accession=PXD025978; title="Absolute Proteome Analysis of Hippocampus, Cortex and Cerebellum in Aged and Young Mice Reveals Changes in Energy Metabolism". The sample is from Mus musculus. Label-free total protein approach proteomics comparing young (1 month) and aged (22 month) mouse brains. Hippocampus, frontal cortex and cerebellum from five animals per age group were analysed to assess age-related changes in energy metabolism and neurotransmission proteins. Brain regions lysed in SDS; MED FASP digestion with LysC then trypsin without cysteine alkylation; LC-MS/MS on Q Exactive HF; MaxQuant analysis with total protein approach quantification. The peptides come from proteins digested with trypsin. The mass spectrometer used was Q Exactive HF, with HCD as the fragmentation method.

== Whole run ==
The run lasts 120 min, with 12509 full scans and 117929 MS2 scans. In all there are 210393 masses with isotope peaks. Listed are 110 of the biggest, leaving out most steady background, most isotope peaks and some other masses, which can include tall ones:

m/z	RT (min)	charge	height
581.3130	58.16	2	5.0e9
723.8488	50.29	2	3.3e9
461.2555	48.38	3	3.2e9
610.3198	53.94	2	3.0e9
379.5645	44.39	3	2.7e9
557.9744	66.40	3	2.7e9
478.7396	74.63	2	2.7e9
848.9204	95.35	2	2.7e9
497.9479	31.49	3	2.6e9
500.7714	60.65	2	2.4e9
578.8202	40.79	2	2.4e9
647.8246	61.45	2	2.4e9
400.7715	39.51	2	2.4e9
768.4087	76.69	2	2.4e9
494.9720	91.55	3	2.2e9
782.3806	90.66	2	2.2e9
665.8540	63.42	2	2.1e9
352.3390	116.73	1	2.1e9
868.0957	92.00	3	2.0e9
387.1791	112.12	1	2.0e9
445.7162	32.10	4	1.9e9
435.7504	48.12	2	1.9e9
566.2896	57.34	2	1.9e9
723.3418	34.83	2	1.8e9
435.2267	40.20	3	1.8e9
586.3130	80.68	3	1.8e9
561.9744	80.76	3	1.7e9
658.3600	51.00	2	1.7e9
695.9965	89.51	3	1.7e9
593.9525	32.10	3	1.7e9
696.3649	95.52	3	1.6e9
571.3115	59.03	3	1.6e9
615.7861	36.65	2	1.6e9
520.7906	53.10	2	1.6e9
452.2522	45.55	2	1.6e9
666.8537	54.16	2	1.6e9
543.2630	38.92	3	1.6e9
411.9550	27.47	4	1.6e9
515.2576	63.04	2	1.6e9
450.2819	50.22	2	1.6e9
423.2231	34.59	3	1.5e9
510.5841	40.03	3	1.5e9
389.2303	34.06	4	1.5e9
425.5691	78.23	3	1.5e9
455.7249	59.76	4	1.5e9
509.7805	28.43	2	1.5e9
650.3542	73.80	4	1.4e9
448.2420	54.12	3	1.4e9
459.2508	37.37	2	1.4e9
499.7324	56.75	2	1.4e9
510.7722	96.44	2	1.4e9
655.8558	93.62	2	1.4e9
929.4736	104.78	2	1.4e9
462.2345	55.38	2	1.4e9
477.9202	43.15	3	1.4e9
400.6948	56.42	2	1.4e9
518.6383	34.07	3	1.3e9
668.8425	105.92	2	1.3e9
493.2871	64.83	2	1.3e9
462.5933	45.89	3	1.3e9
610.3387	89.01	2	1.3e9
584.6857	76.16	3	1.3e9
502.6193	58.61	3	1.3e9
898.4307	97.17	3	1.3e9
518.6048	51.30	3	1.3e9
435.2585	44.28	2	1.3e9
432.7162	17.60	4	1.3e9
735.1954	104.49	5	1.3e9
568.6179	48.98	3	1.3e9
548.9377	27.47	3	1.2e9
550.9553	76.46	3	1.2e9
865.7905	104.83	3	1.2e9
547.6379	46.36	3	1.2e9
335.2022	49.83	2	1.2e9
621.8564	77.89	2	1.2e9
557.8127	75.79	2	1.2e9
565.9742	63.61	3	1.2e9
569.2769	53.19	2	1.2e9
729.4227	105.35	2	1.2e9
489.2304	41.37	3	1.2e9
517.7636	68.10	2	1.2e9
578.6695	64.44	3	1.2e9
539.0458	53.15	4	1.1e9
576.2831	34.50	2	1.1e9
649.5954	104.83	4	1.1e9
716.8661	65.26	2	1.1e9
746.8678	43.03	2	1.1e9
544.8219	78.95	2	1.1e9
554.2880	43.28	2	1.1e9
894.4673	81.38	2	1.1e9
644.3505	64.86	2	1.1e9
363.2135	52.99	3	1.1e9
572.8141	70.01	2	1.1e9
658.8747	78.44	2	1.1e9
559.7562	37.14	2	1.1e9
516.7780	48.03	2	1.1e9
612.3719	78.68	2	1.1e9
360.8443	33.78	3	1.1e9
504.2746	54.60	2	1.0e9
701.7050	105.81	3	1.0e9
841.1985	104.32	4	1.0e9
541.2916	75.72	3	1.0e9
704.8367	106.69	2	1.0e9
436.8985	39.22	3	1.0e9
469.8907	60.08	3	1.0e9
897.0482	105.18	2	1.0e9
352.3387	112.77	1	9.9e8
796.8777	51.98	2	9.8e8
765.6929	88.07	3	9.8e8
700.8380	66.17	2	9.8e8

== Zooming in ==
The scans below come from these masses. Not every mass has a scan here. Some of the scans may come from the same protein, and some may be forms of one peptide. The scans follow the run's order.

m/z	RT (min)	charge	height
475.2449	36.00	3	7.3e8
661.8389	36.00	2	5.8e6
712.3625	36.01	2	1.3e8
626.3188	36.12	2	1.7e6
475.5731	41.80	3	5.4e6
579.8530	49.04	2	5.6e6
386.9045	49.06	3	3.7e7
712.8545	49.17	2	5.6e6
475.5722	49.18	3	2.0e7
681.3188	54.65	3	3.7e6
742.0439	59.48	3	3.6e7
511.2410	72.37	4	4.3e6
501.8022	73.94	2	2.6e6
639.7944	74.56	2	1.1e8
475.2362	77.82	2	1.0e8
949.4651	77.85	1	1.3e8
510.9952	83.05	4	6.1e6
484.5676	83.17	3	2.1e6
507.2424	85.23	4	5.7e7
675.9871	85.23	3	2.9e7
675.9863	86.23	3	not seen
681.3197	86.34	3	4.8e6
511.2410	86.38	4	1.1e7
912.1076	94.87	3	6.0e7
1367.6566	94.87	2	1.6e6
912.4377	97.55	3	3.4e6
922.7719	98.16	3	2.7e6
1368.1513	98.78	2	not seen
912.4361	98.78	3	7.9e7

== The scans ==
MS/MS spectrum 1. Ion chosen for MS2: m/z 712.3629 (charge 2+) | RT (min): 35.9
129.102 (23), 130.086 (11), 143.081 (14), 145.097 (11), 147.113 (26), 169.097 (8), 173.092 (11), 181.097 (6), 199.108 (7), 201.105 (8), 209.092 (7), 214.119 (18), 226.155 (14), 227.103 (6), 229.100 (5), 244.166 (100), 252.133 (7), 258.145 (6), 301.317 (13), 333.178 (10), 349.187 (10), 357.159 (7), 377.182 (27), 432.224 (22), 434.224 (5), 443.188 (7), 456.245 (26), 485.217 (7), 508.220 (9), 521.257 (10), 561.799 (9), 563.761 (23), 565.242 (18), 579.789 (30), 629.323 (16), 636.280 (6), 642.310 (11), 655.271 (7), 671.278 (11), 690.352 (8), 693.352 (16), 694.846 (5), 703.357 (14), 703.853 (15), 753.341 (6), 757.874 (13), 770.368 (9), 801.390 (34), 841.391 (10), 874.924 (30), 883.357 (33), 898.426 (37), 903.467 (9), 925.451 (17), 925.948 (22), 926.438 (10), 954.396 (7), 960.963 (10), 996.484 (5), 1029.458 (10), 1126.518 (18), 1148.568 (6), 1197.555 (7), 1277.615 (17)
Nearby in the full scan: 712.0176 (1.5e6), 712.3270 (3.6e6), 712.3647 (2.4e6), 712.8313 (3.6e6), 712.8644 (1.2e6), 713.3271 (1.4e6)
Candidate peptides:
* TAENFRALSTGEK (prob. 0.99)
From: Peptidyl-prolyl cis-trans isomerase A (Ppia, P17742)
Peaks accounted for: y1-H2O = 129.102, y1-NH3 = 130.086, a2 = 145.097, y1 = 147.113, b2 = 173.092, y2-H2O = 258.145, y3 = 333.178, y4 = 434.224, y5 = 521.257, y10++ = 561.799, parent-H2O++ = 703.357, parent-NH3++ = 703.853, b8 = 903.467, b11 = 1148.568, b12 = 1277.615

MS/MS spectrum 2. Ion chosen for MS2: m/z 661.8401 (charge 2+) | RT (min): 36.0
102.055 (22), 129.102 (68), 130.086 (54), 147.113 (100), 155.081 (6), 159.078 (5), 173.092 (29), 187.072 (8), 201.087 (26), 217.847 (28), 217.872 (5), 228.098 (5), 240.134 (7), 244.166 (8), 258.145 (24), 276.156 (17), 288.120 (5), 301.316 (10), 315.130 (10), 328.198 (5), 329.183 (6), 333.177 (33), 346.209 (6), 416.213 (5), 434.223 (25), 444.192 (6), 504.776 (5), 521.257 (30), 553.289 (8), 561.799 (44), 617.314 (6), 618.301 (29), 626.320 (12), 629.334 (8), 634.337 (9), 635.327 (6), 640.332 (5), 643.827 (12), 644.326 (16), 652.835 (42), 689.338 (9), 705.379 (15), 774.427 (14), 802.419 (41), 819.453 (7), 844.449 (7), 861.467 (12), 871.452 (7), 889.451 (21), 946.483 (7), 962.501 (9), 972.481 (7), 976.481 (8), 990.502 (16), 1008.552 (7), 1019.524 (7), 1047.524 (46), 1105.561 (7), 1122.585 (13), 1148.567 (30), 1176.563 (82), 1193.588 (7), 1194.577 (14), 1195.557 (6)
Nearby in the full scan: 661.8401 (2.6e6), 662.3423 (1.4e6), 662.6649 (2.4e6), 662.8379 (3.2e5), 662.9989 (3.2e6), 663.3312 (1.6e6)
Compared with scan 1, this peptide measures about 101.05 Da lighter. The two peak together, so the shorter may have broken off the longer in the ion source. The peaks in common include that scan's y1, y3, y4, y5 and y10++. Moved by the same mass: scan 1's b8 to 802.419 (b7 here), b11 to 1047.524 (b10 here), b12 to 1176.563 (b11 here).
Candidate peptides:
* AENFRALSTGEK (prob. 0.99)
From: Peptidyl-prolyl cis-trans isomerase A (Ppia, P17742)
Peaks accounted for: immonium E = 102.055, y1-H2O = 129.102, y1-NH3 = 130.086, y1 = 147.113, int(TG) = 159.078, a2 = 173.092, int(GE) = 187.072, b2 = 201.087, y2-H2O = 258.145, y2 = 276.156, int(TGE) = 288.120, b3 = 315.130, y3 = 333.177, y4-H2O = 416.213, y4 = 434.223, b4-H2O = 444.192, y9++ = 504.776, y5 = 521.257, y10-NH3++ = 553.289, y10++ = 561.799, y6-NH3 = 617.314, b5 = 618.301, y11++ = 626.320, y6 = 634.337, parent-H2O++ = 652.835, b6 = 689.338, y7 = 705.379, a7 = 774.427, b7 = 802.419, y8-NH3 = 844.449, y8 = 861.467, b8-H2O = 871.452, b8 = 889.451, a9 = 962.501, b9-H2O = 972.481, b9 = 990.502, y9 = 1008.552, a10 = 1019.524, b10 = 1047.524, y10-NH3 = 1105.561, y10 = 1122.585, a11 = 1148.567, b11 = 1176.563

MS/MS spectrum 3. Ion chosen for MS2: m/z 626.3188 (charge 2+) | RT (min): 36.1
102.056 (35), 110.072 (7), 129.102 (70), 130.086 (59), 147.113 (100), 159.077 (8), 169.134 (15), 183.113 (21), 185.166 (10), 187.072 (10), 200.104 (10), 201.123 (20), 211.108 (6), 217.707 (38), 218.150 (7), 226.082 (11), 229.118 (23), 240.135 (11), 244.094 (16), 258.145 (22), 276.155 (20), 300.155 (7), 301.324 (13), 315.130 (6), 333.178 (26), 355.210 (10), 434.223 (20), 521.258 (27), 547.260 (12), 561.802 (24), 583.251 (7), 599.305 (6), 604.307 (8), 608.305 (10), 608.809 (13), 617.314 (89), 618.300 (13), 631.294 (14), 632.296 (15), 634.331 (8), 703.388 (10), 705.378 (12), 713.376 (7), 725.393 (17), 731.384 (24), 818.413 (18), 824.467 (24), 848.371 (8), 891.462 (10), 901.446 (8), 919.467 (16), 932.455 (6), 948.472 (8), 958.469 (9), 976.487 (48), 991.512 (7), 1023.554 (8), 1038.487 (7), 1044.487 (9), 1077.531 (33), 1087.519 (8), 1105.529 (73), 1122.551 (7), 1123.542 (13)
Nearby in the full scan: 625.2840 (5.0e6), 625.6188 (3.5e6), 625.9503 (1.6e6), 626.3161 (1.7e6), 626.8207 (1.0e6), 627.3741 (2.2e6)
Compared with scan 2, this peptide measures about 71.04 Da lighter. The peaks in common include scan 2's y1, y2, y3, y4, y5, y7 and y10++. Moved by the same mass: that scan's b3 to 244.094 (b2 here), b5 to 547.260 (b4 here), b6 to 618.300 (b5 here), b7 to 731.384 (b6 here), b8 to 818.413 (b7 here).
Candidate peptides:
* ENFRALSTGEK (prob. 0.99)
From: Peptidyl-prolyl cis-trans isomerase A (Ppia, P17742)
Peaks accounted for: a1 = 102.056, y1-H2O = 129.102, y1-NH3 = 130.086, y1 = 147.113, int(TG) = 159.077, int(LS-H2O) = 183.113, int(GE) = 187.072, int(LS) = 201.123, b2-H2O = 226.082, b2 = 244.094, y2-H2O = 258.145, y2 = 276.155, y3 = 333.178, y4 = 434.223, y5 = 521.258, b4 = 547.260, y10++ = 561.802, parent-H2O++ = 617.314, b5 = 618.300, a6 = 703.388, y7 = 705.378, b6-H2O = 713.376, b6 = 731.384, b7 = 818.413, b8-H2O = 901.446, b8 = 919.467, b9-H2O = 958.469, b9 = 976.487, y9-NH3 = 991.512, a10 = 1077.531, b10-H2O = 1087.519, b10 = 1105.529

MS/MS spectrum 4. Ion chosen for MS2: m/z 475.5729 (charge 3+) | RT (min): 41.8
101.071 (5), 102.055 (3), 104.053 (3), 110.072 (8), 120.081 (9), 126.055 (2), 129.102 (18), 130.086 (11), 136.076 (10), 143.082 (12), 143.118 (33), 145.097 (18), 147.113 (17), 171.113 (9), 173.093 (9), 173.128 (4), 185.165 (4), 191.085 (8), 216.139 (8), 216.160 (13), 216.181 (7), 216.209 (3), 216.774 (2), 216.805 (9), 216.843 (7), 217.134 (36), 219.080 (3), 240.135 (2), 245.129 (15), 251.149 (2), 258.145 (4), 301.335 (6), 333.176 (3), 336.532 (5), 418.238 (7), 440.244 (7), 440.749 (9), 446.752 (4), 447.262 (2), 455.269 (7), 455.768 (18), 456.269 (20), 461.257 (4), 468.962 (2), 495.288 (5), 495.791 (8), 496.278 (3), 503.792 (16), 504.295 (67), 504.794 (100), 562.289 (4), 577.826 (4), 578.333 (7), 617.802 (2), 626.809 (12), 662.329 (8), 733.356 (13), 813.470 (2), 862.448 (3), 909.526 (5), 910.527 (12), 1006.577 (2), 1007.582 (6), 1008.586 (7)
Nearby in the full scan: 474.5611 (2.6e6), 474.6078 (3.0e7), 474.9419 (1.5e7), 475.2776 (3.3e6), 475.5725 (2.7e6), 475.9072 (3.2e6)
Candidate peptides:
* TAEN(deam)FRALSTGEK (prob. 0.40)
From: Peptidyl-prolyl cis-trans isomerase A (Ppia, P17742), if the peptide is right
Peaks accounted for: immonium E = 102.055, immonium F = 120.081, y1-H2O = 129.102, y1-NH3 = 130.086, a2 = 145.097, y1 = 147.113, b2 = 173.093, y2-H2O = 258.145, y3 = 333.176, y10++ = 562.289, y11-H2O++ = 617.802, y11++ = 626.809, y12++ = 662.329

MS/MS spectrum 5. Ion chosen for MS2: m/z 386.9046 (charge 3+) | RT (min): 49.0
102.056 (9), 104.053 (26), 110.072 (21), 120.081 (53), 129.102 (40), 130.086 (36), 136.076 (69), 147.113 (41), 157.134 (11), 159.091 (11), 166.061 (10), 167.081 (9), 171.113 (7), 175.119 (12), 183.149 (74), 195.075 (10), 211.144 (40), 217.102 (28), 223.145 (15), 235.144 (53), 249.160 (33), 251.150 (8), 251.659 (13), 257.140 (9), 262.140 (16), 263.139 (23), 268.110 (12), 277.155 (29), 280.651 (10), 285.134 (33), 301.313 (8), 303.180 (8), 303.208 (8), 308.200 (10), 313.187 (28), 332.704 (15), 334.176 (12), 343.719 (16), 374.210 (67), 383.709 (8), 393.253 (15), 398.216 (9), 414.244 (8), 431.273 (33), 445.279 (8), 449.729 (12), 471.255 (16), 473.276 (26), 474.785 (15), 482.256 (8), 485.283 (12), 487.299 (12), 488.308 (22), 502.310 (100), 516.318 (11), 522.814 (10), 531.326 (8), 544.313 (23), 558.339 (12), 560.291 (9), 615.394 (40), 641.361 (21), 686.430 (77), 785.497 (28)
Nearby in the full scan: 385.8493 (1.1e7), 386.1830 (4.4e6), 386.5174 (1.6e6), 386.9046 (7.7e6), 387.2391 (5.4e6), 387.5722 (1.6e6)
Candidate peptides:
* PLYVALAQRK (prob. 0.90)
From: Polyadenylate-binding protein 1 (Pabpc1, P29341) (or a close relative)
Peaks accounted for: y1-H2O = 129.102, y1-NH3 = 130.086, immonium Y = 136.076, y1 = 147.113, int(VA) = 171.113, a2 = 183.149, b2 = 211.144, int(YV-CO) = 235.144, int(LY-CO) = 249.160, y4++ = 251.659, int(YV) = 263.139, int(LY) = 277.155, y5++ = 308.200, int(LAQ) = 313.187, int(YVA) = 334.176, y6++ = 343.719, b3 = 374.210, y7++ = 393.253, y3-NH3 = 414.244, y3 = 431.273, a4 = 445.279, b4 = 473.276, y8++ = 474.785, y4-NH3 = 485.283, y4 = 502.310, a5 = 516.318, y9-NH3++ = 522.814, y9++ = 531.326, b5 = 544.313, y5 = 615.394, y6 = 686.430, y7 = 785.497

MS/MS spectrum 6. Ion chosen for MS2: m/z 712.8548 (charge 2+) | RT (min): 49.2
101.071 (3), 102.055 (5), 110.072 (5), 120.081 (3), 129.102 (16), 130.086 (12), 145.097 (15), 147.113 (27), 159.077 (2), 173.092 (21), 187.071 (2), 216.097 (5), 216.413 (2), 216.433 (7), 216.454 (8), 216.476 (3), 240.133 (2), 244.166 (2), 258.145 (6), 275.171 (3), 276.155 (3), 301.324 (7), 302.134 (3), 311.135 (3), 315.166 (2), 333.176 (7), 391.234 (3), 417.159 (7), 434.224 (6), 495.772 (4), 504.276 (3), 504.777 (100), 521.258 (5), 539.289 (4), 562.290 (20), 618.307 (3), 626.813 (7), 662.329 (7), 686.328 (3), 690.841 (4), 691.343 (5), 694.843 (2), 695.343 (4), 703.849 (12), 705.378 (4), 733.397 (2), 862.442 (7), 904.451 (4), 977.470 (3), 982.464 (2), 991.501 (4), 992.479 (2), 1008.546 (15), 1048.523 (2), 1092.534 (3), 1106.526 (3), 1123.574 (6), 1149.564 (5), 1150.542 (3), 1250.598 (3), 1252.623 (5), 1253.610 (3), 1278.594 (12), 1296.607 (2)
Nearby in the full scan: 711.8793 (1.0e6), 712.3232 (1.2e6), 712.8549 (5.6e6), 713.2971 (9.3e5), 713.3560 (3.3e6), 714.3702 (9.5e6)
Relative to scan 1, this peptide measures about 0.98 Da heavier. Recurring here: that scan's b2, y1, y3, y4 and y5. Moved by the same mass, divided by the ion's charge: that scan's b8 to 904.451, b12 to 1278.594, y10++ to 562.290.
Candidate peptides:
* TAEN(deam)FRALSTGEK (prob. 0.99)
From: Peptidyl-prolyl cis-trans isomerase A (Ppia, P17742)
Peaks accounted for: immonium E = 102.055, immonium F = 120.081, y1-H2O = 129.102, y1-NH3 = 130.086, a2 = 145.097, y1 = 147.113, int(TG) = 159.077, b2 = 173.092, int(GE) = 187.071, y2-H2O = 258.145, y2 = 276.155, b3 = 302.134, y3-H2O = 315.166, y3 = 333.176, b4 = 417.159, y4 = 434.224, y9-H2O++ = 495.772, y9++ = 504.777, y5 = 521.258, y10++ = 562.290, y11++ = 626.813, y12++ = 662.329, parent-H2O++ = 703.849, y7 = 705.378, b8 = 904.451, y9 = 1008.546, b10 = 1092.534, y10 = 1123.574, a12 = 1250.598, y11 = 1252.623, b12 = 1278.594

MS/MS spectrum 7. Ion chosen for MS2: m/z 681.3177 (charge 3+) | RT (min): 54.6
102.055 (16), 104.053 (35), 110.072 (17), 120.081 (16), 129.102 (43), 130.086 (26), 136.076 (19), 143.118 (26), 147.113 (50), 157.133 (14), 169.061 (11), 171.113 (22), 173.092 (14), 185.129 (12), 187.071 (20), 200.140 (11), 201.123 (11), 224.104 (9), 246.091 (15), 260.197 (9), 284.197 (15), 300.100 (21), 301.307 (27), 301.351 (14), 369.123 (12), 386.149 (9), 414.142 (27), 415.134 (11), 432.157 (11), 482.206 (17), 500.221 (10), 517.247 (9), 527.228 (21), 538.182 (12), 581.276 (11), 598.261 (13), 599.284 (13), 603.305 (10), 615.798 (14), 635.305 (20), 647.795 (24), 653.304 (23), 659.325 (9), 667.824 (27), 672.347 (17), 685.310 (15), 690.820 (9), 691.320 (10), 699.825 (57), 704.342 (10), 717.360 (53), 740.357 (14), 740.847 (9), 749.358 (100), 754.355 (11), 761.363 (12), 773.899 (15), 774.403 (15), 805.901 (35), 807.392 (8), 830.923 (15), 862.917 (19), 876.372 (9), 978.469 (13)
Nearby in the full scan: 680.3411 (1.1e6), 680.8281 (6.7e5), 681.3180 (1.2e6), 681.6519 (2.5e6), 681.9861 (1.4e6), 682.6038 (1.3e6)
Candidate peptides:
* EGMNIVEAM(ox)ERFGSRN(deam)GK (prob. 0.75)
From: Peptidyl-prolyl cis-trans isomerase A (Ppia, P17742), if the peptide is right
Peaks accounted for: a1 = 102.055, immonium M = 104.053, immonium F = 120.081, y1-H2O = 129.102, y1-NH3 = 130.086, y1 = 147.113, b2-H2O = 169.061, b2 = 187.071, int(MN) = 246.091, b3-H2O = 300.100, b4-H2O = 414.142, b4 = 432.157, b5-H2O = 527.228, y11-CH4SO++ = 603.305, y11++ = 635.305, y12-CH4SO++ = 667.824, y12-H2O++ = 690.820, y12-H2O++ isotope = 691.320, y12++ = 699.825, y13-CH4SO++ = 717.360, y13-H2O++ = 740.357, y13-NH3++ = 740.847, y13++ = 749.358, y14-CH4SO++ = 773.899, y14-CH4SO++ isotope = 774.403, y14++ = 805.901, y15-CH4SO++ = 830.923, y15++ = 862.917

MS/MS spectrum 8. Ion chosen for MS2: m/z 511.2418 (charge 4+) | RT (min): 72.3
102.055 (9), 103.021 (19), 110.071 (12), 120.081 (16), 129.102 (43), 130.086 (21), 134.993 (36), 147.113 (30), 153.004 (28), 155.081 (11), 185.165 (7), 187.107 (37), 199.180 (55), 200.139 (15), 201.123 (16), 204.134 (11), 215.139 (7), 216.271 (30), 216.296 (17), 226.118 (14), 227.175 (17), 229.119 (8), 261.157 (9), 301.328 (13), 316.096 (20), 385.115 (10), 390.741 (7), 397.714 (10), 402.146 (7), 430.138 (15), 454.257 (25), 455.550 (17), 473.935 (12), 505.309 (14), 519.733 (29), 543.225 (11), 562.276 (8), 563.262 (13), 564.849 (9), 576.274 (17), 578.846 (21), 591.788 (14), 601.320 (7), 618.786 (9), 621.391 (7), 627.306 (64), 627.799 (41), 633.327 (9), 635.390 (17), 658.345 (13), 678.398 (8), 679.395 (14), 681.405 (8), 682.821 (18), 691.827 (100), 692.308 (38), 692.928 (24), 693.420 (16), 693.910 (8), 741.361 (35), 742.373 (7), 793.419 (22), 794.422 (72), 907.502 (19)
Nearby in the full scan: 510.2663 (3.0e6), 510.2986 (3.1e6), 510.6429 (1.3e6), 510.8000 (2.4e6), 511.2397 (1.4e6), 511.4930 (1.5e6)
Candidate peptides:
* EGM(ox)NIVEAMERFGSRN(deam)GK (prob. 0.40)
From: Peptidyl-prolyl cis-trans isomerase A (Ppia, P17742), if the peptide is right
Peaks accounted for: a1 = 102.055, immonium F = 120.081, y1-H2O = 129.102, y1-NH3 = 130.086, y1 = 147.113, y2-NH3 = 187.107, y2 = 204.134, b3-H2O = 316.096, b4-H2O = 430.138, b5-H2O = 543.225, y10++ = 591.788, y11-NH3++ = 618.786, y11++ = 627.306, y12-H2O++ = 682.821, y12++ = 691.827, y13++ = 741.361

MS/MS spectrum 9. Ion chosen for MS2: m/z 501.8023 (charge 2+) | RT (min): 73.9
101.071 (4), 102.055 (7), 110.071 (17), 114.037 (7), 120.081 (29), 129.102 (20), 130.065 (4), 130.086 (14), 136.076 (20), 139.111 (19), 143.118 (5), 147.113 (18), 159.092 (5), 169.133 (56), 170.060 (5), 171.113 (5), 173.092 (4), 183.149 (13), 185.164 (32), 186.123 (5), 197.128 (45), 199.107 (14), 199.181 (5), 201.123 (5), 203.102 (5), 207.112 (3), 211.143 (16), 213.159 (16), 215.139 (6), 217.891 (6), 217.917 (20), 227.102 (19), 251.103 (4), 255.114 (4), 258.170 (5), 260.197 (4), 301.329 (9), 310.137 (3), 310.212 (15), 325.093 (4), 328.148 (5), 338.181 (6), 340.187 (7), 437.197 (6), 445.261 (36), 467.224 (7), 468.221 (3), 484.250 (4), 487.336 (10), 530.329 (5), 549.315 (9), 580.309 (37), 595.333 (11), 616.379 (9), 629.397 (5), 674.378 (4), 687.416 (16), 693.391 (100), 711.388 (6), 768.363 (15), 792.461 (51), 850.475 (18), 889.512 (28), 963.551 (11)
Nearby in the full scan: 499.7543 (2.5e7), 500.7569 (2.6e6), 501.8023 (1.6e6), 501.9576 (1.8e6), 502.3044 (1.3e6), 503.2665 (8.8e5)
Candidate peptides:
* LPVPPAPPSK (prob. 0.90)
From: Protein FAM53C (Fam53c, Q8BXQ8)
Peaks accounted for: y1-H2O = 129.102, y1-NH3 = 130.086, y1 = 147.113, a2 = 183.149, b2 = 211.143, b3 = 310.212, y9++ = 445.261, y7 = 693.391, y8 = 792.461, y9 = 889.512
Probably mixed in: VLTPELYAELRAK [z=3] - b2 = 213.159, y4 = 487.336, y5 = 616.379, y6 = 687.416, y7 = 850.475

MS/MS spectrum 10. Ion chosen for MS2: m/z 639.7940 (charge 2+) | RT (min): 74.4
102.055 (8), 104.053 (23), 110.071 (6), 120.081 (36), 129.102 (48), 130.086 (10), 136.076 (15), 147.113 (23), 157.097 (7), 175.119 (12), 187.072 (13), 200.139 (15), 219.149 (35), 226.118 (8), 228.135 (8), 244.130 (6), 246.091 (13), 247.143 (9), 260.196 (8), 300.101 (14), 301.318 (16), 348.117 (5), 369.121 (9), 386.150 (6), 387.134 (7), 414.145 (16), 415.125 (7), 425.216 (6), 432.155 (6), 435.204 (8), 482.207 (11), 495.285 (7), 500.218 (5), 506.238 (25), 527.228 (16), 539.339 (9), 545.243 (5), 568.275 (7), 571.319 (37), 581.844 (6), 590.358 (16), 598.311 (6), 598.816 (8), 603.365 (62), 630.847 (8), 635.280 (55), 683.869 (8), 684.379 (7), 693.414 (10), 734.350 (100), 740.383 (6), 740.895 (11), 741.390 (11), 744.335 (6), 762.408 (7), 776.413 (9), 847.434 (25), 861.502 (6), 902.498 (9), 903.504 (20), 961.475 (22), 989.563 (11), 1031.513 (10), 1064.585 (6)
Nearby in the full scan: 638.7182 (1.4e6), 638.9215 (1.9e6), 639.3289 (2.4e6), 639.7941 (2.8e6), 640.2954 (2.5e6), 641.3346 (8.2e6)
Candidate peptides:
* EGMNIVEAMER (prob. 0.99)
From: Peptidyl-prolyl cis-trans isomerase A (Ppia, P17742)
Peaks accounted for: a1 = 102.055, immonium M = 104.053, y1 = 175.119, b2 = 187.072, b3-H2O = 300.101, b4-H2O = 414.145, b4-NH3 = 415.125, b4 = 432.155, y3 = 435.204, y4 = 506.238, b5-H2O = 527.228, b5 = 545.243, y5 = 635.280, y6 = 734.350, y7 = 847.434, y8 = 961.475

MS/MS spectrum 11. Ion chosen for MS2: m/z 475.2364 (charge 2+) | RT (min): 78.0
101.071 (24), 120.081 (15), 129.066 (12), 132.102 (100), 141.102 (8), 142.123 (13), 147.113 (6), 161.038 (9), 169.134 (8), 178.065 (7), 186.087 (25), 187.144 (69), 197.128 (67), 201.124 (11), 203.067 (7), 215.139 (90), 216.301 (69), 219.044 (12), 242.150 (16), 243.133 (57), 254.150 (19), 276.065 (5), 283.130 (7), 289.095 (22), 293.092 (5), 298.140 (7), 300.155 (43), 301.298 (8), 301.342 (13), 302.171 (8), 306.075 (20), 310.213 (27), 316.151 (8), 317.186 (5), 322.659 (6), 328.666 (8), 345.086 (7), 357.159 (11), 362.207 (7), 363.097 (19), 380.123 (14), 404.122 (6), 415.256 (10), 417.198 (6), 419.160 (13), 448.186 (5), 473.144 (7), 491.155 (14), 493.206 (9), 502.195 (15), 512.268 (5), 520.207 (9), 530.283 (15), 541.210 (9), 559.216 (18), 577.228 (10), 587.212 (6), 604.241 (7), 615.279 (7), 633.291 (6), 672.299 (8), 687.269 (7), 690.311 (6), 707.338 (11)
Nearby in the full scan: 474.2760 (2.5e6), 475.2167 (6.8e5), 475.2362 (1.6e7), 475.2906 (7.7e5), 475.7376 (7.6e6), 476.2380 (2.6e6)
Candidate peptides:
* ITISDCGQL (prob. 0.99)
From: Peptidyl-prolyl cis-trans isomerase A (Ppia, P17742)
Peaks accounted for: immonium Q = 101.071, y1 = 132.102, int(CG) = 161.038, int(GQ) = 186.087, a2 = 187.144, b2-H2O = 197.128, int(IS) = 201.124, int(SD) = 203.067, b2 = 215.139, int(DC) = 219.044, y2-H2O = 242.150, y2-NH3 = 243.133, int(DCG) = 276.065, int(CGQ) = 289.095, int(ISD-H2O) = 298.140, y3-NH3 = 300.155, int(TIS) = 302.171, int(SDC) = 306.075, b3-H2O = 310.213, int(ISD) = 316.151, y3 = 317.186, int(SDCG) = 363.097, int(DCGQ) = 404.122, b4 = 415.256, int(TISD) = 417.198, int(ISDC) = 419.160, b5-H2O = 512.268, b5 = 530.283, y6-H2O = 604.241, b6-H2O = 615.279, b6 = 633.291, b7-H2O = 672.299, b7 = 690.311

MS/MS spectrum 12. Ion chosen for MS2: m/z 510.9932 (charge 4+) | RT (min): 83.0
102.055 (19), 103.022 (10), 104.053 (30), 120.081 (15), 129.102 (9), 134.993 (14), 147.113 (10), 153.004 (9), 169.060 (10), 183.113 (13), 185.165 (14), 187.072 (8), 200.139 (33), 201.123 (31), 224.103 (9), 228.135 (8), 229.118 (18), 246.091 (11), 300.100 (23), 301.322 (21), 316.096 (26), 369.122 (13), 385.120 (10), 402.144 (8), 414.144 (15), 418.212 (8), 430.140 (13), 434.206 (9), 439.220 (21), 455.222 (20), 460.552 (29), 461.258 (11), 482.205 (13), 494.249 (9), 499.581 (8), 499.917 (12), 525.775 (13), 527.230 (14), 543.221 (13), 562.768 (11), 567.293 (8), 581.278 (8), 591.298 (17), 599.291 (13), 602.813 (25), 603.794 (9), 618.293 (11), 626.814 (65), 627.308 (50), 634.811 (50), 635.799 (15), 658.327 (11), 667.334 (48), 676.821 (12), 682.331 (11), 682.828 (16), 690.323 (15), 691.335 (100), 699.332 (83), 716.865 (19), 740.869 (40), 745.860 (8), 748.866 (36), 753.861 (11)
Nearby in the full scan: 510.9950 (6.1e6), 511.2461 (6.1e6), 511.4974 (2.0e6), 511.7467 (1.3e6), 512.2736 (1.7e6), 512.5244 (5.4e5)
Candidate peptides:
* EGMNIVEAM(ox)ERFGSRNGK (prob. 0.50)
* EGM(ox)NIVEAMERFGSRNGK (prob. 0.35)
From: Peptidyl-prolyl cis-trans isomerase A (Ppia, P17742)
Peaks accounted for (best match): a1 = 102.055, immonium M = 104.053, immonium F = 120.081, y1-H2O = 129.102, y1 = 147.113, b2-H2O = 169.060, b2 = 187.072, b3-H2O = 300.100, b4-H2O = 414.144, y8++ = 461.258, y13+++ = 499.581, y13+++ isotope = 499.917, y9++ = 525.775, b5-H2O = 527.230, y10-CH4SO++ = 567.293, y10++ = 599.291, y11-CH4SO++ = 602.813, y11++ = 634.811, y12-CH4SO++ = 667.334, y12-H2O++ = 690.323, y12++ = 699.332, y13-CH4SO++ = 716.865, y13++ = 748.866

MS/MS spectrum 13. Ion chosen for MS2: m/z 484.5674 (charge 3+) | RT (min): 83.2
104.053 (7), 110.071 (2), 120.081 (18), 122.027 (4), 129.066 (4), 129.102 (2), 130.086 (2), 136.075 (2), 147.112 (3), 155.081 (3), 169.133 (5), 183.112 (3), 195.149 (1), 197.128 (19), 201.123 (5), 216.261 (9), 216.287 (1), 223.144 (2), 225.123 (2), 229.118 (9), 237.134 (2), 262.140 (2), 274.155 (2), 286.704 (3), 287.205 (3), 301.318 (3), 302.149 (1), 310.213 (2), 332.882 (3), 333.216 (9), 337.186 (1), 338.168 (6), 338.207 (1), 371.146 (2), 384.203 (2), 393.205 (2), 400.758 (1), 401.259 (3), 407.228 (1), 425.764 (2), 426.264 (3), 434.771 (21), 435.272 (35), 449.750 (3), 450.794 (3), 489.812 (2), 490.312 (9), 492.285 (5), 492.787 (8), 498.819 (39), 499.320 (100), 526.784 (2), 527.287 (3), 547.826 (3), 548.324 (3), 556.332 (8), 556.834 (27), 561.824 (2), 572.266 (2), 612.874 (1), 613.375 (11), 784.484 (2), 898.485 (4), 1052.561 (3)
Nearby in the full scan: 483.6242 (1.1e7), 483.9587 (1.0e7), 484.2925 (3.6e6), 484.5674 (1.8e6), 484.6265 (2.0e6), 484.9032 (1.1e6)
Candidate peptides: no reliable match

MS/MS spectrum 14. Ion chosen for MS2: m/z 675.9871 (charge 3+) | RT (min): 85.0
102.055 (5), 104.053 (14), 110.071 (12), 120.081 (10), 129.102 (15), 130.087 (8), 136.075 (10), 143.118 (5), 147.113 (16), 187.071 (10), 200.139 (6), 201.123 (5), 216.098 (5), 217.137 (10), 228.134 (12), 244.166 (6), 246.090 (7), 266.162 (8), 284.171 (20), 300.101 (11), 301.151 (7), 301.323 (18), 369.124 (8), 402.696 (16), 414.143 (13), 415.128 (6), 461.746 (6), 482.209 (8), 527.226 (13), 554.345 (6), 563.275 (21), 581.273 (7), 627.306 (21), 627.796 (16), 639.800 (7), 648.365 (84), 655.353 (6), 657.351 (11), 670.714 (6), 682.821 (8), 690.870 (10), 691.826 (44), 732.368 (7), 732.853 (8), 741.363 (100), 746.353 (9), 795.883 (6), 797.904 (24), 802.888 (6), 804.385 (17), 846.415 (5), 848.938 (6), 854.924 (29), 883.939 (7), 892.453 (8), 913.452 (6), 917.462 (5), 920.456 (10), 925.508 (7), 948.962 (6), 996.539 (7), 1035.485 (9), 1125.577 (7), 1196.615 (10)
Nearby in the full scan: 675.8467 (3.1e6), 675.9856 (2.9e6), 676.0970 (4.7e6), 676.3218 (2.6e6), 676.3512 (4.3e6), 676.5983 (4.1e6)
Candidate peptides:
* EGMNIVEAMERFGSRN(deam)GK (prob. 0.85)
From: Peptidyl-prolyl cis-trans isomerase A (Ppia, P17742)
Peaks accounted for: a1 = 102.055, immonium M = 104.053, immonium F = 120.081, y1-H2O = 129.102, y1-NH3 = 130.087, y1 = 147.113, b2 = 187.071, int(NI-CO) = 200.139, int(NI) = 228.134, int(MN) = 246.090, b3-H2O = 300.101, y3-H2O = 301.151, b4-H2O = 414.143, b4-NH3 = 415.128, y8++ = 461.746, b5-H2O = 527.226, y11++ = 627.306, y12-H2O++ = 682.821, y12++ = 691.826, y13-NH3++ = 732.853, y13++ = 741.363, y14++ = 797.904, y15-NH3++ = 846.415, y15++ = 854.924, y17++ = 948.962

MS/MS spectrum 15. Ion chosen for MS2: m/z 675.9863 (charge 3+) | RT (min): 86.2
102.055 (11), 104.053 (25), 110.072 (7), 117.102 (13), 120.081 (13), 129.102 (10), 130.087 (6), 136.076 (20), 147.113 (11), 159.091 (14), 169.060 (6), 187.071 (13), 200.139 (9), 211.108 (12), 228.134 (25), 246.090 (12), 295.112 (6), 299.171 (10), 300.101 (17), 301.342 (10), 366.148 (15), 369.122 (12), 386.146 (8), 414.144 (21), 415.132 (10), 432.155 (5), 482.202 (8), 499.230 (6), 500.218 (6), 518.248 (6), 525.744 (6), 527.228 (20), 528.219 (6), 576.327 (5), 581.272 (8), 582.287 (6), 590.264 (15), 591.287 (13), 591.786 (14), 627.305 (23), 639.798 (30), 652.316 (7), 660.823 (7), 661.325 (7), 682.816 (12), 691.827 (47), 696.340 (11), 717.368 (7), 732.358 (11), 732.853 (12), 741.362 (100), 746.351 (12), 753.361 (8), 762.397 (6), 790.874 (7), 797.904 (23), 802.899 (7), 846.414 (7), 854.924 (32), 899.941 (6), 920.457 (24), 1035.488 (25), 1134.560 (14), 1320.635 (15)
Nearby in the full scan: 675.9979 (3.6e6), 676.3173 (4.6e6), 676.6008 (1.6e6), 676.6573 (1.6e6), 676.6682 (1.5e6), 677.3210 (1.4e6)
Candidate peptides:
* EGMNIVEAMERFGSRN(deam)GK (prob. 0.40)
From: Peptidyl-prolyl cis-trans isomerase A (Ppia, P17742), if the peptide is right
Peaks accounted for: a1 = 102.055, immonium M = 104.053, immonium F = 120.081, y1-H2O = 129.102, y1-NH3 = 130.087, y1 = 147.113, b2-H2O = 169.060, b2 = 187.071, int(NI-CO) = 200.139, int(NI) = 228.134, int(MN) = 246.090, b3-H2O = 300.101, b4-H2O = 414.144, b4-NH3 = 415.132, b4 = 432.155, b5-H2O = 527.228, y10++ = 591.786, y11++ = 627.305, y12-H2O++ = 682.816, y12++ = 691.827, y13-H2O++ = 732.358, y13-NH3++ = 732.853, y13++ = 741.362, y14++ = 797.904, y15-NH3++ = 846.414, y15++ = 854.924

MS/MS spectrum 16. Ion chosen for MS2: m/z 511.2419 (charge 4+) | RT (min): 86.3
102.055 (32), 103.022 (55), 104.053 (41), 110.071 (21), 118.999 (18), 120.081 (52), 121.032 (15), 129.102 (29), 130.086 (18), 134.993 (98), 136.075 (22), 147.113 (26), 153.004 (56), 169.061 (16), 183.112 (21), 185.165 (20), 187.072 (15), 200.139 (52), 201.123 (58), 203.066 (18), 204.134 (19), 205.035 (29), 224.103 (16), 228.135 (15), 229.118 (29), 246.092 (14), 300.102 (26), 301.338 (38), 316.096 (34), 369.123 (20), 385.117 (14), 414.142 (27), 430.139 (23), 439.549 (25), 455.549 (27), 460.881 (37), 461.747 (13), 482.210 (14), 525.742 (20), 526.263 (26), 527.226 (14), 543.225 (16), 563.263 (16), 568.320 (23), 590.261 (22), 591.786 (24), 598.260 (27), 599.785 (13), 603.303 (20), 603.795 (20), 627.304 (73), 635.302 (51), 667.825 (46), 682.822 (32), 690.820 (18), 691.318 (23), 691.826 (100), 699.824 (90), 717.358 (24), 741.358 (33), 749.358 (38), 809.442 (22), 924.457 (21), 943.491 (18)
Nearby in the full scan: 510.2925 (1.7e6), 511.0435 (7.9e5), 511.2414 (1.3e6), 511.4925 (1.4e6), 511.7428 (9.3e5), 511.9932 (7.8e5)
Compared with scan 14, this peptide measures about 16.00 Da heavier. Shared peaks include scan 14's b2, y1 and y8++. Shifted by that mass, divided by the ion's charge: scan 14's y11++ to 635.302, y12++ to 699.824, y13++ to 749.358.
Candidate peptides:
* EGMNIVEAM(ox)ERFGSRN(deam)GK (prob. 0.80)
* EGM(ox)NIVEAMERFGSRN(deam)GK (prob. 0.15)
From: Peptidyl-prolyl cis-trans isomerase A (Ppia, P17742)
Peaks accounted for (best match): a1 = 102.055, immonium M = 104.053, immonium F = 120.081, y1-H2O = 129.102, y1-NH3 = 130.086, y1 = 147.113, b2-H2O = 169.061, b2 = 187.072, y2 = 204.134, b3-H2O = 300.102, b4-H2O = 414.142, y8++ = 461.747, y9++ = 526.263, b5-H2O = 527.226, y10++ = 599.785, y11-CH4SO++ = 603.303, y11++ = 635.302, y12-CH4SO++ = 667.825, y12-H2O++ = 690.820, y12-NH3++ = 691.318, y12++ = 699.824, y13-CH4SO++ = 717.358, y13++ = 749.358

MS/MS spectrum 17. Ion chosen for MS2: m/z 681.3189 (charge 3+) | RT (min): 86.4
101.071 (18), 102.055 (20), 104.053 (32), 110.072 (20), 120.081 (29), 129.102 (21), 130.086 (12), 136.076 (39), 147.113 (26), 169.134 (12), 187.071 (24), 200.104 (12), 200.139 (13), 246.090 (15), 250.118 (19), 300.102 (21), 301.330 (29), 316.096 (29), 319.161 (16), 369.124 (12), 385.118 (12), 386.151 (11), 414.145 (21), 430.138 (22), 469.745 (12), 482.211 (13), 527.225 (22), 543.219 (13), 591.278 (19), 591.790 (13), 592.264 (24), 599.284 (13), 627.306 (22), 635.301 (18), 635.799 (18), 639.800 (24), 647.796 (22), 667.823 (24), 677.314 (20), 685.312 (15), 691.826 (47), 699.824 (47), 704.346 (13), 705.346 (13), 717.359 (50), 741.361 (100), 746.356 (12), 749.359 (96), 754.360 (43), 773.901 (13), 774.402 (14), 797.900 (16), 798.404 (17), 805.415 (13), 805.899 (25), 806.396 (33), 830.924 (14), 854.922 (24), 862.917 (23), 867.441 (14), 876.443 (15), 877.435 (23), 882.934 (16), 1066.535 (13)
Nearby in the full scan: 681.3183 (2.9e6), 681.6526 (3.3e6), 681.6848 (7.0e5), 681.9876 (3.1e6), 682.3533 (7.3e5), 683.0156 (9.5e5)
Against scan 14, this peptide measures about 16.00 Da heavier. Shared peaks include scan 14's b2, y1, y11++, y12++, y13++, y14++ and y15++.
Candidate peptides:
* EGM(ox)NIVEAMERFGSRN(deam)GK (prob. 0.80)
From: Peptidyl-prolyl cis-trans isomerase A (Ppia, P17742), if the peptide is right
Peaks accounted for: a1 = 102.055, immonium M = 104.053, immonium F = 120.081, y1-H2O = 129.102, y1-NH3 = 130.086, y1 = 147.113, b2 = 187.071, b3-H2O = 316.096, y3 = 319.161, b4-H2O = 430.138, b5-H2O = 543.219, y10++ = 591.790, y11++ = 627.306, y12++ = 691.826, y13++ = 741.361, y7-NH3 = 749.359, y14++ = 797.900, y14++ isotope = 798.404, y15++ = 854.922

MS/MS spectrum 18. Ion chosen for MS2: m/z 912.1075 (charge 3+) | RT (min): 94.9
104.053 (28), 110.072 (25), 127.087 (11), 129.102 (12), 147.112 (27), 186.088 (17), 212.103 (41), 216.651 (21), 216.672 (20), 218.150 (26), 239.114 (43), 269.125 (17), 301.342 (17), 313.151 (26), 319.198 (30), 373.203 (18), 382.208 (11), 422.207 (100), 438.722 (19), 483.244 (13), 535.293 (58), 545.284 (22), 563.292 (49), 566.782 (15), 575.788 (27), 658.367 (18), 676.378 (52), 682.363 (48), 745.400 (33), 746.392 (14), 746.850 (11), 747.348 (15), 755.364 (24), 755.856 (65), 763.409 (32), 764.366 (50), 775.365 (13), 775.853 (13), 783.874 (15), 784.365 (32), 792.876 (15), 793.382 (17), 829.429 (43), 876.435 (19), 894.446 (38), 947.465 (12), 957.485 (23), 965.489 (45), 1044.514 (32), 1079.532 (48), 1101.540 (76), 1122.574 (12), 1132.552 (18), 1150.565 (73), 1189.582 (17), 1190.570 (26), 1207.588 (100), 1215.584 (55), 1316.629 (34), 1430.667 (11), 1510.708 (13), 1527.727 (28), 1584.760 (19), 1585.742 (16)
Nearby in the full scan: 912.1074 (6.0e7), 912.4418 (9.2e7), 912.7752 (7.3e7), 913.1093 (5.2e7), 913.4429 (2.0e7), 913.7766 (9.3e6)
Candidate peptides:
* HTGPGILSMANAGPNTNGSQFFICTAK (prob. 0.99)
From: Peptidyl-prolyl cis-trans isomerase A (Ppia, P17742)
Peaks accounted for: immonium M = 104.053, immonium H = 110.072, y1-H2O = 129.102, y1 = 147.112, int(AN) = 186.088, int(PN) = 212.103, y2 = 218.150, b2 = 239.114, int(GPN) = 269.125, int(PNT) = 313.151, y3 = 319.198, b8-H2O++ = 373.203, b8++ = 382.208, y4 = 422.207, b9-H2O++ = 438.722, b10++ = 483.244, y5 = 535.293, b6-H2O = 545.284, b6 = 563.292, b12-H2O++ = 566.782, b12++ = 575.788, b7-H2O = 658.367, b7 = 676.378, y6 = 682.363, b8-H2O = 745.400, y14-H2O++ = 755.364, y14-NH3++ = 755.856, b8 = 763.409, y14++ = 764.366, y15-H2O++ = 783.874, y15-NH3++ = 784.365, y15++ = 792.876, y15++ isotope = 793.382, y7 = 829.429, b9-H2O = 876.435, b9 = 894.446, y8 = 957.485, b10 = 965.489, y9 = 1044.514, b11 = 1079.532, y10 = 1101.540, a12 = 1122.574, b12-H2O = 1132.552, b12 = 1150.565, b13-H2O = 1189.582, b13-NH3 = 1190.570, b13 = 1207.588, y11 = 1215.584, y12 = 1316.629, y13 = 1430.667, y14-NH3 = 1510.708, y14 = 1527.727, y15 = 1584.760

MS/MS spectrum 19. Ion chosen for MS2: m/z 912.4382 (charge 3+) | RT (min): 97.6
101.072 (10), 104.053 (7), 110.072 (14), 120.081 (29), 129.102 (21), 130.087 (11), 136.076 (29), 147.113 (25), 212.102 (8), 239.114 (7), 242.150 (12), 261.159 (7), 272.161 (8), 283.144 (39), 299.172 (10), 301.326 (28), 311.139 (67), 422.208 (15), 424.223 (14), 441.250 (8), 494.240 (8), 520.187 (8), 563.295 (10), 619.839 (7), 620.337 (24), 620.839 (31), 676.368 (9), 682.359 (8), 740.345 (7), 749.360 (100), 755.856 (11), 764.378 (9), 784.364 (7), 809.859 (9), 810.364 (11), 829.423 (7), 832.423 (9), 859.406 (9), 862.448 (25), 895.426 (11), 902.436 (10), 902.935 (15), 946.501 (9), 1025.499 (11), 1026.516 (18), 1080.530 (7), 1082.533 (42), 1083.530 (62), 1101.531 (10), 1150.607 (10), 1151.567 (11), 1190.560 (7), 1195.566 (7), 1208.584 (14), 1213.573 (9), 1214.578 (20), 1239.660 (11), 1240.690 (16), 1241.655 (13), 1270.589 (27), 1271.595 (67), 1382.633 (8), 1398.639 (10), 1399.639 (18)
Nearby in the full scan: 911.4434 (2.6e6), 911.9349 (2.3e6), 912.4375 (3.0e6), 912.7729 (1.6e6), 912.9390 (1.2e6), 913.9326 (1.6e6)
Against scan 18, this peptide measures about 0.99 Da heavier. Recurring here: that scan's b6, b7, y1, y4, y6, y7, y10 and y14++. Shifted by that mass: scan 18's b11 to 1080.530, b12 to 1151.567, b13 to 1208.584.
Candidate peptides:
* HTGPGILSMAN(deam)AGPNTNGSQFFICTAK (prob. 0.65)
From: Peptidyl-prolyl cis-trans isomerase A (Ppia, P17742), if the peptide is right
Peaks accounted for: immonium Q = 101.072, immonium M = 104.053, immonium H = 110.072, immonium F = 120.081, y1-H2O = 129.102, y1-NH3 = 130.087, y1 = 147.113, int(GPG) = 212.102, b2 = 239.114, y4 = 422.208, b6 = 563.295, b7 = 676.368, y6 = 682.359, y14-NH3++ = 755.856, y14++ = 764.378, y15-NH3++ = 784.364, y7 = 829.423, y9-H2O = 1026.516, b11 = 1080.530, y10-H2O = 1083.530, y10 = 1101.531, b12 = 1151.567, b13-H2O = 1190.560, b13 = 1208.584

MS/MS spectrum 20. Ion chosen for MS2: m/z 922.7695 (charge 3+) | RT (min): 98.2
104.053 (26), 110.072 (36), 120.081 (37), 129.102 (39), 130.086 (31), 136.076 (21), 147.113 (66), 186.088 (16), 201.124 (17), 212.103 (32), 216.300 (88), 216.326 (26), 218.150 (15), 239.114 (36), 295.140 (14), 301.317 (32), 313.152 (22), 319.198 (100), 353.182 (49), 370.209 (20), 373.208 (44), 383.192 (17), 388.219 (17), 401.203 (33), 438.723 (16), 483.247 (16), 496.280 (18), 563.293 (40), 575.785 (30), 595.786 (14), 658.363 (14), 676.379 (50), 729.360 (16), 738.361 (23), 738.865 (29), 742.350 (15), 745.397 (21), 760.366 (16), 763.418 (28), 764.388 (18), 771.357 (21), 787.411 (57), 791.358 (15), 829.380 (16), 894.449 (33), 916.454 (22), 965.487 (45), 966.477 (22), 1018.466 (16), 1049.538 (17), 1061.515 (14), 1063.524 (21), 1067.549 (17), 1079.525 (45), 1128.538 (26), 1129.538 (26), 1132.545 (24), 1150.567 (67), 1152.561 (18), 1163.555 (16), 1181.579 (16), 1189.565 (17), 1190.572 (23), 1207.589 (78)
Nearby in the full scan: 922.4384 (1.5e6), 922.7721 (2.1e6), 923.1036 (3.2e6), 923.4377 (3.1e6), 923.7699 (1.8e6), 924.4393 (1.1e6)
Compared with scan 18, the neutral mass is about 31.99 Da heavier. Recurring here: scan 18's b10++, b11, b12, b12++, b13, y1, y2 and y3.
Candidate peptides:
* HTGPGILSMANAGPNTNGSQFFIC(diox)TAK (prob. 0.75)
From: Peptidyl-prolyl cis-trans isomerase A (Ppia, P17742), if the peptide is right
Peaks accounted for: immonium M = 104.053, immonium H = 110.072, immonium F = 120.081, y1-H2O = 129.102, y1-NH3 = 130.086, y1 = 147.113, int(AN) = 186.088, y2-NH3 = 201.124, int(PN) = 212.103, y2 = 218.150, b2 = 239.114, int(PNT-H2O) = 295.140, int(PNT) = 313.152, y3 = 319.198, b9-H2O++ = 438.723, b10++ = 483.247, b6 = 563.293, b12++ = 575.785, b13-NH3++ = 595.786, b7-H2O = 658.363, b7 = 676.379, b8-H2O = 745.397, b16++ = 760.366, y14-H2O++ = 771.357, b9 = 894.449, b10 = 965.487, b21-NH3++ = 1018.466, b11-H2O = 1061.515, b11 = 1079.525, b12 = 1150.567, b13-NH3 = 1190.572, b13 = 1207.589

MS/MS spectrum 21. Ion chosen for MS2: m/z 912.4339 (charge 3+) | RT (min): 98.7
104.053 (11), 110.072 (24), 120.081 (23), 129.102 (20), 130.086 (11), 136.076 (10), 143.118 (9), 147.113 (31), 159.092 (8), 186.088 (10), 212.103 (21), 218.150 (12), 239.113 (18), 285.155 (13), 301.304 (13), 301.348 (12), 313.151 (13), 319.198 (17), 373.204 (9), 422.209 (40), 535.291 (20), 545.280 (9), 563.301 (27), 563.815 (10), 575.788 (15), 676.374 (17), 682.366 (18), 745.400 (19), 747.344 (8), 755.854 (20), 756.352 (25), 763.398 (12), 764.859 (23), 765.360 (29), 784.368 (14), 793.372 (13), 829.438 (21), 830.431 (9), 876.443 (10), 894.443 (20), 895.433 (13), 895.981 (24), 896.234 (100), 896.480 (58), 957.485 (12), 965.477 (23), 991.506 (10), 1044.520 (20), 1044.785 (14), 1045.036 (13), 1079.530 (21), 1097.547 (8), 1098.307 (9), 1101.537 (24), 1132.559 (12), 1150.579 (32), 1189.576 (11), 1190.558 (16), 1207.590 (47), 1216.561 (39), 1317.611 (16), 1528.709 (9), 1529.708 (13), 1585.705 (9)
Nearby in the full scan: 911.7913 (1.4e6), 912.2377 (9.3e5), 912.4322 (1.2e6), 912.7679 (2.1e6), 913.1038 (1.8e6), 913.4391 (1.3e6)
Against scan 18, this peptide measures about 0.98 Da heavier. Recurring here: that scan's y3, y4, y5, y6, y7, y8, y9 and y10. Moved by the same mass, divided by the ion's charge: that scan's y11 to 1216.561, y12 to 1317.611, y14 to 1528.709, y14++ to 764.859, y15 to 1585.705.
Candidate peptides:
* HTGPGILSMANAGPNTN(deam)GSQFFICTAK (prob. 0.99)
From: Peptidyl-prolyl cis-trans isomerase A (Ppia, P17742)
Peaks accounted for: immonium M = 104.053, immonium H = 110.072, immonium F = 120.081, y1-H2O = 129.102, y1-NH3 = 130.086, y1 = 147.113, int(AN) = 186.088, int(PN) = 212.103, y2 = 218.150, b2 = 239.113, int(PNT) = 313.151, y3 = 319.198, b8-H2O++ = 373.204, y4 = 422.209, y5 = 535.291, b6-H2O = 545.280, b6 = 563.301, b12++ = 575.788, b7 = 676.374, y6 = 682.366, b8-H2O = 745.400, y14-H2O++ = 755.854, y14-NH3++ = 756.352, b8 = 763.398, y14++ = 764.859, y14++ isotope = 765.360, y15-H2O++ = 784.368, y15++ = 793.372, y7 = 829.438, b9-H2O = 876.443, b9 = 894.443, y8 = 957.485, b10 = 965.477, y9 = 1044.520, b11 = 1079.530, y10 = 1101.537, b12-H2O = 1132.559, b12 = 1150.579, b13-H2O = 1189.576, b13-NH3 = 1190.558, b13 = 1207.590, y11 = 1216.561, y12 = 1317.611, y14 = 1528.709, y14 isotope = 1529.708, y15 = 1585.705

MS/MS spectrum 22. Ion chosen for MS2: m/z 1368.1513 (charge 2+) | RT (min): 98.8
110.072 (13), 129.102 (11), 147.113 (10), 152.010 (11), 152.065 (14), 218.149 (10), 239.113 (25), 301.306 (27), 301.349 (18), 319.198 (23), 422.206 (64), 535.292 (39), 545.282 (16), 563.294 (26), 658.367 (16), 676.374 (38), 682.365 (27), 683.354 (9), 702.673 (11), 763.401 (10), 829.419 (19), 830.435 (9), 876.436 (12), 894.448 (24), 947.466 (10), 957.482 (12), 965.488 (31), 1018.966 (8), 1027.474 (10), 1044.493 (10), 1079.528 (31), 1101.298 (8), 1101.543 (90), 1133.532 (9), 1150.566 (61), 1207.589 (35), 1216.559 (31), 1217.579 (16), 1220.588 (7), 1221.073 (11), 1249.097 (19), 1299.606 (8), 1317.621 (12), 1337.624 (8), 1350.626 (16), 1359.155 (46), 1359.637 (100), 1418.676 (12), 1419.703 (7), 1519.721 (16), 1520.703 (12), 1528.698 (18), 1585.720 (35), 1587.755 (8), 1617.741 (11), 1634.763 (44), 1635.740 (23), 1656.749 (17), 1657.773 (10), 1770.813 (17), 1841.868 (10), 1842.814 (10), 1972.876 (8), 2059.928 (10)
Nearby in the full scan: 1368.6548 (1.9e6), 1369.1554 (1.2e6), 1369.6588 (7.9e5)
The same neutral mass as scan 21, at another charge and at about the same time. Recurring here: scan 21's y6, y7, y8, y10, y11, y12, y14 and y15.
Candidate peptides:
* HTGPGILSMANAGPNTN(deam)GSQFFICTAK (prob. 0.99)
From: Peptidyl-prolyl cis-trans isomerase A (Ppia, P17742)
Peaks accounted for: immonium H = 110.072, y1-H2O = 129.102, y1 = 147.113, y2 = 218.149, b2 = 239.113, y3 = 319.198, y4 = 422.206, y5 = 535.292, b6-H2O = 545.282, b6 = 563.294, b7-H2O = 658.367, b7 = 676.374, y6 = 682.365, b8 = 763.401, y7 = 829.419, b9-H2O = 876.436, b9 = 894.448, b10-H2O = 947.466, y8 = 957.482, b10 = 965.488, b21-NH3++ = 1018.966, b21++ = 1027.474, b11 = 1079.528, y10 = 1101.543, b12-NH3 = 1133.532, b12 = 1150.566, b13 = 1207.589, y11 = 1216.559, y24++ = 1220.588, y25++ = 1249.097, y26++ = 1299.606, y12 = 1317.621, parent-H2O++ = 1359.155, parent-NH3++ = 1359.637, b15 = 1418.676, b16 = 1519.721, y14 = 1528.698, y15 = 1585.720, b17-NH3 = 1617.741, b17 = 1634.763, y16 = 1656.749, y17 = 1770.813, y18 = 1841.868, y19 = 1972.876, y20 = 2059.928

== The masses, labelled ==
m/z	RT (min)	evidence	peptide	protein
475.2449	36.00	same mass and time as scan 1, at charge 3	TAENFRALSTGEK	Ppia
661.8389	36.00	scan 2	AENFRALSTGEK	Ppia
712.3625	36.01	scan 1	TAENFRALSTGEK	Ppia
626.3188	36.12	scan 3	ENFRALSTGEK	Ppia
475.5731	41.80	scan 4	TAEN(deam)FRALSTGEK (only a guess)	Ppia, if the peptide is right
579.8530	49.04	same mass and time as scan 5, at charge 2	PLYVALAQRK	Pabpc1 (or a close relative)
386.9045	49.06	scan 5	PLYVALAQRK	Pabpc1 (or a close relative)
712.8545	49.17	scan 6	TAEN(deam)FRALSTGEK	Ppia
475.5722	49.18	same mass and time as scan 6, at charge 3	TAEN(deam)FRALSTGEK	Ppia
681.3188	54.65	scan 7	EGMNIVEAM(ox)ERFGSRN(deam)GK (uncertain)	Ppia, if the peptide is right
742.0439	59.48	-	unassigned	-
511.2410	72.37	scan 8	EGM(ox)NIVEAMERFGSRN(deam)GK (only a guess)	Ppia, if the peptide is right
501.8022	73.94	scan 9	LPVPPAPPSK	Fam53c
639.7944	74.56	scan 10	EGMNIVEAMER	Ppia
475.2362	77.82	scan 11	ITISDCGQL	Ppia
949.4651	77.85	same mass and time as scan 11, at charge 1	ITISDCGQL	Ppia
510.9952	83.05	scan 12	EGMNIVEAM(ox)ERFGSRNGK (site uncertain)	Ppia
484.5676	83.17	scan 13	unassigned	-
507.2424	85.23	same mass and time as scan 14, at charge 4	EGMNIVEAMERFGSRN(deam)GK	Ppia
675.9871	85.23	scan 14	EGMNIVEAMERFGSRN(deam)GK	Ppia
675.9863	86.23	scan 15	EGMNIVEAMERFGSRN(deam)GK (only a guess)	Ppia, if the peptide is right
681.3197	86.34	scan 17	EGM(ox)NIVEAMERFGSRN(deam)GK (uncertain)	Ppia, if the peptide is right
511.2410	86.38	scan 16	EGMNIVEAM(ox)ERFGSRN(deam)GK (site uncertain)	Ppia
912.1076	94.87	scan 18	HTGPGILSMANAGPNTNGSQFFICTAK	Ppia
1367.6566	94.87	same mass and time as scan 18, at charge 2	HTGPGILSMANAGPNTNGSQFFICTAK	Ppia
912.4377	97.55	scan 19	HTGPGILSMAN(deam)AGPNTNGSQFFICTAK (uncertain)	Ppia, if the peptide is right
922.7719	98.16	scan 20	HTGPGILSMANAGPNTNGSQFFIC(diox)TAK (uncertain)	Ppia, if the peptide is right
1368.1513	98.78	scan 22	HTGPGILSMANAGPNTN(deam)GSQFFICTAK	Ppia
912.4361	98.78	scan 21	HTGPGILSMANAGPNTN(deam)GSQFFICTAK	Ppia

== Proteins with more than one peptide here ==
- Scans 1, 2, 3, 6, 10, 11, 12, 14, 16, 18, 21 and 22: 7 peptides of Peptidyl-prolyl cis-trans isomerase A (Ppia, P17742). These scans cover residues 32-44, 92-118, 134-151 and 156-164 of its 164 residues. Scans 4, 7, 8, 15, 17, 19 and 20 may belong here too.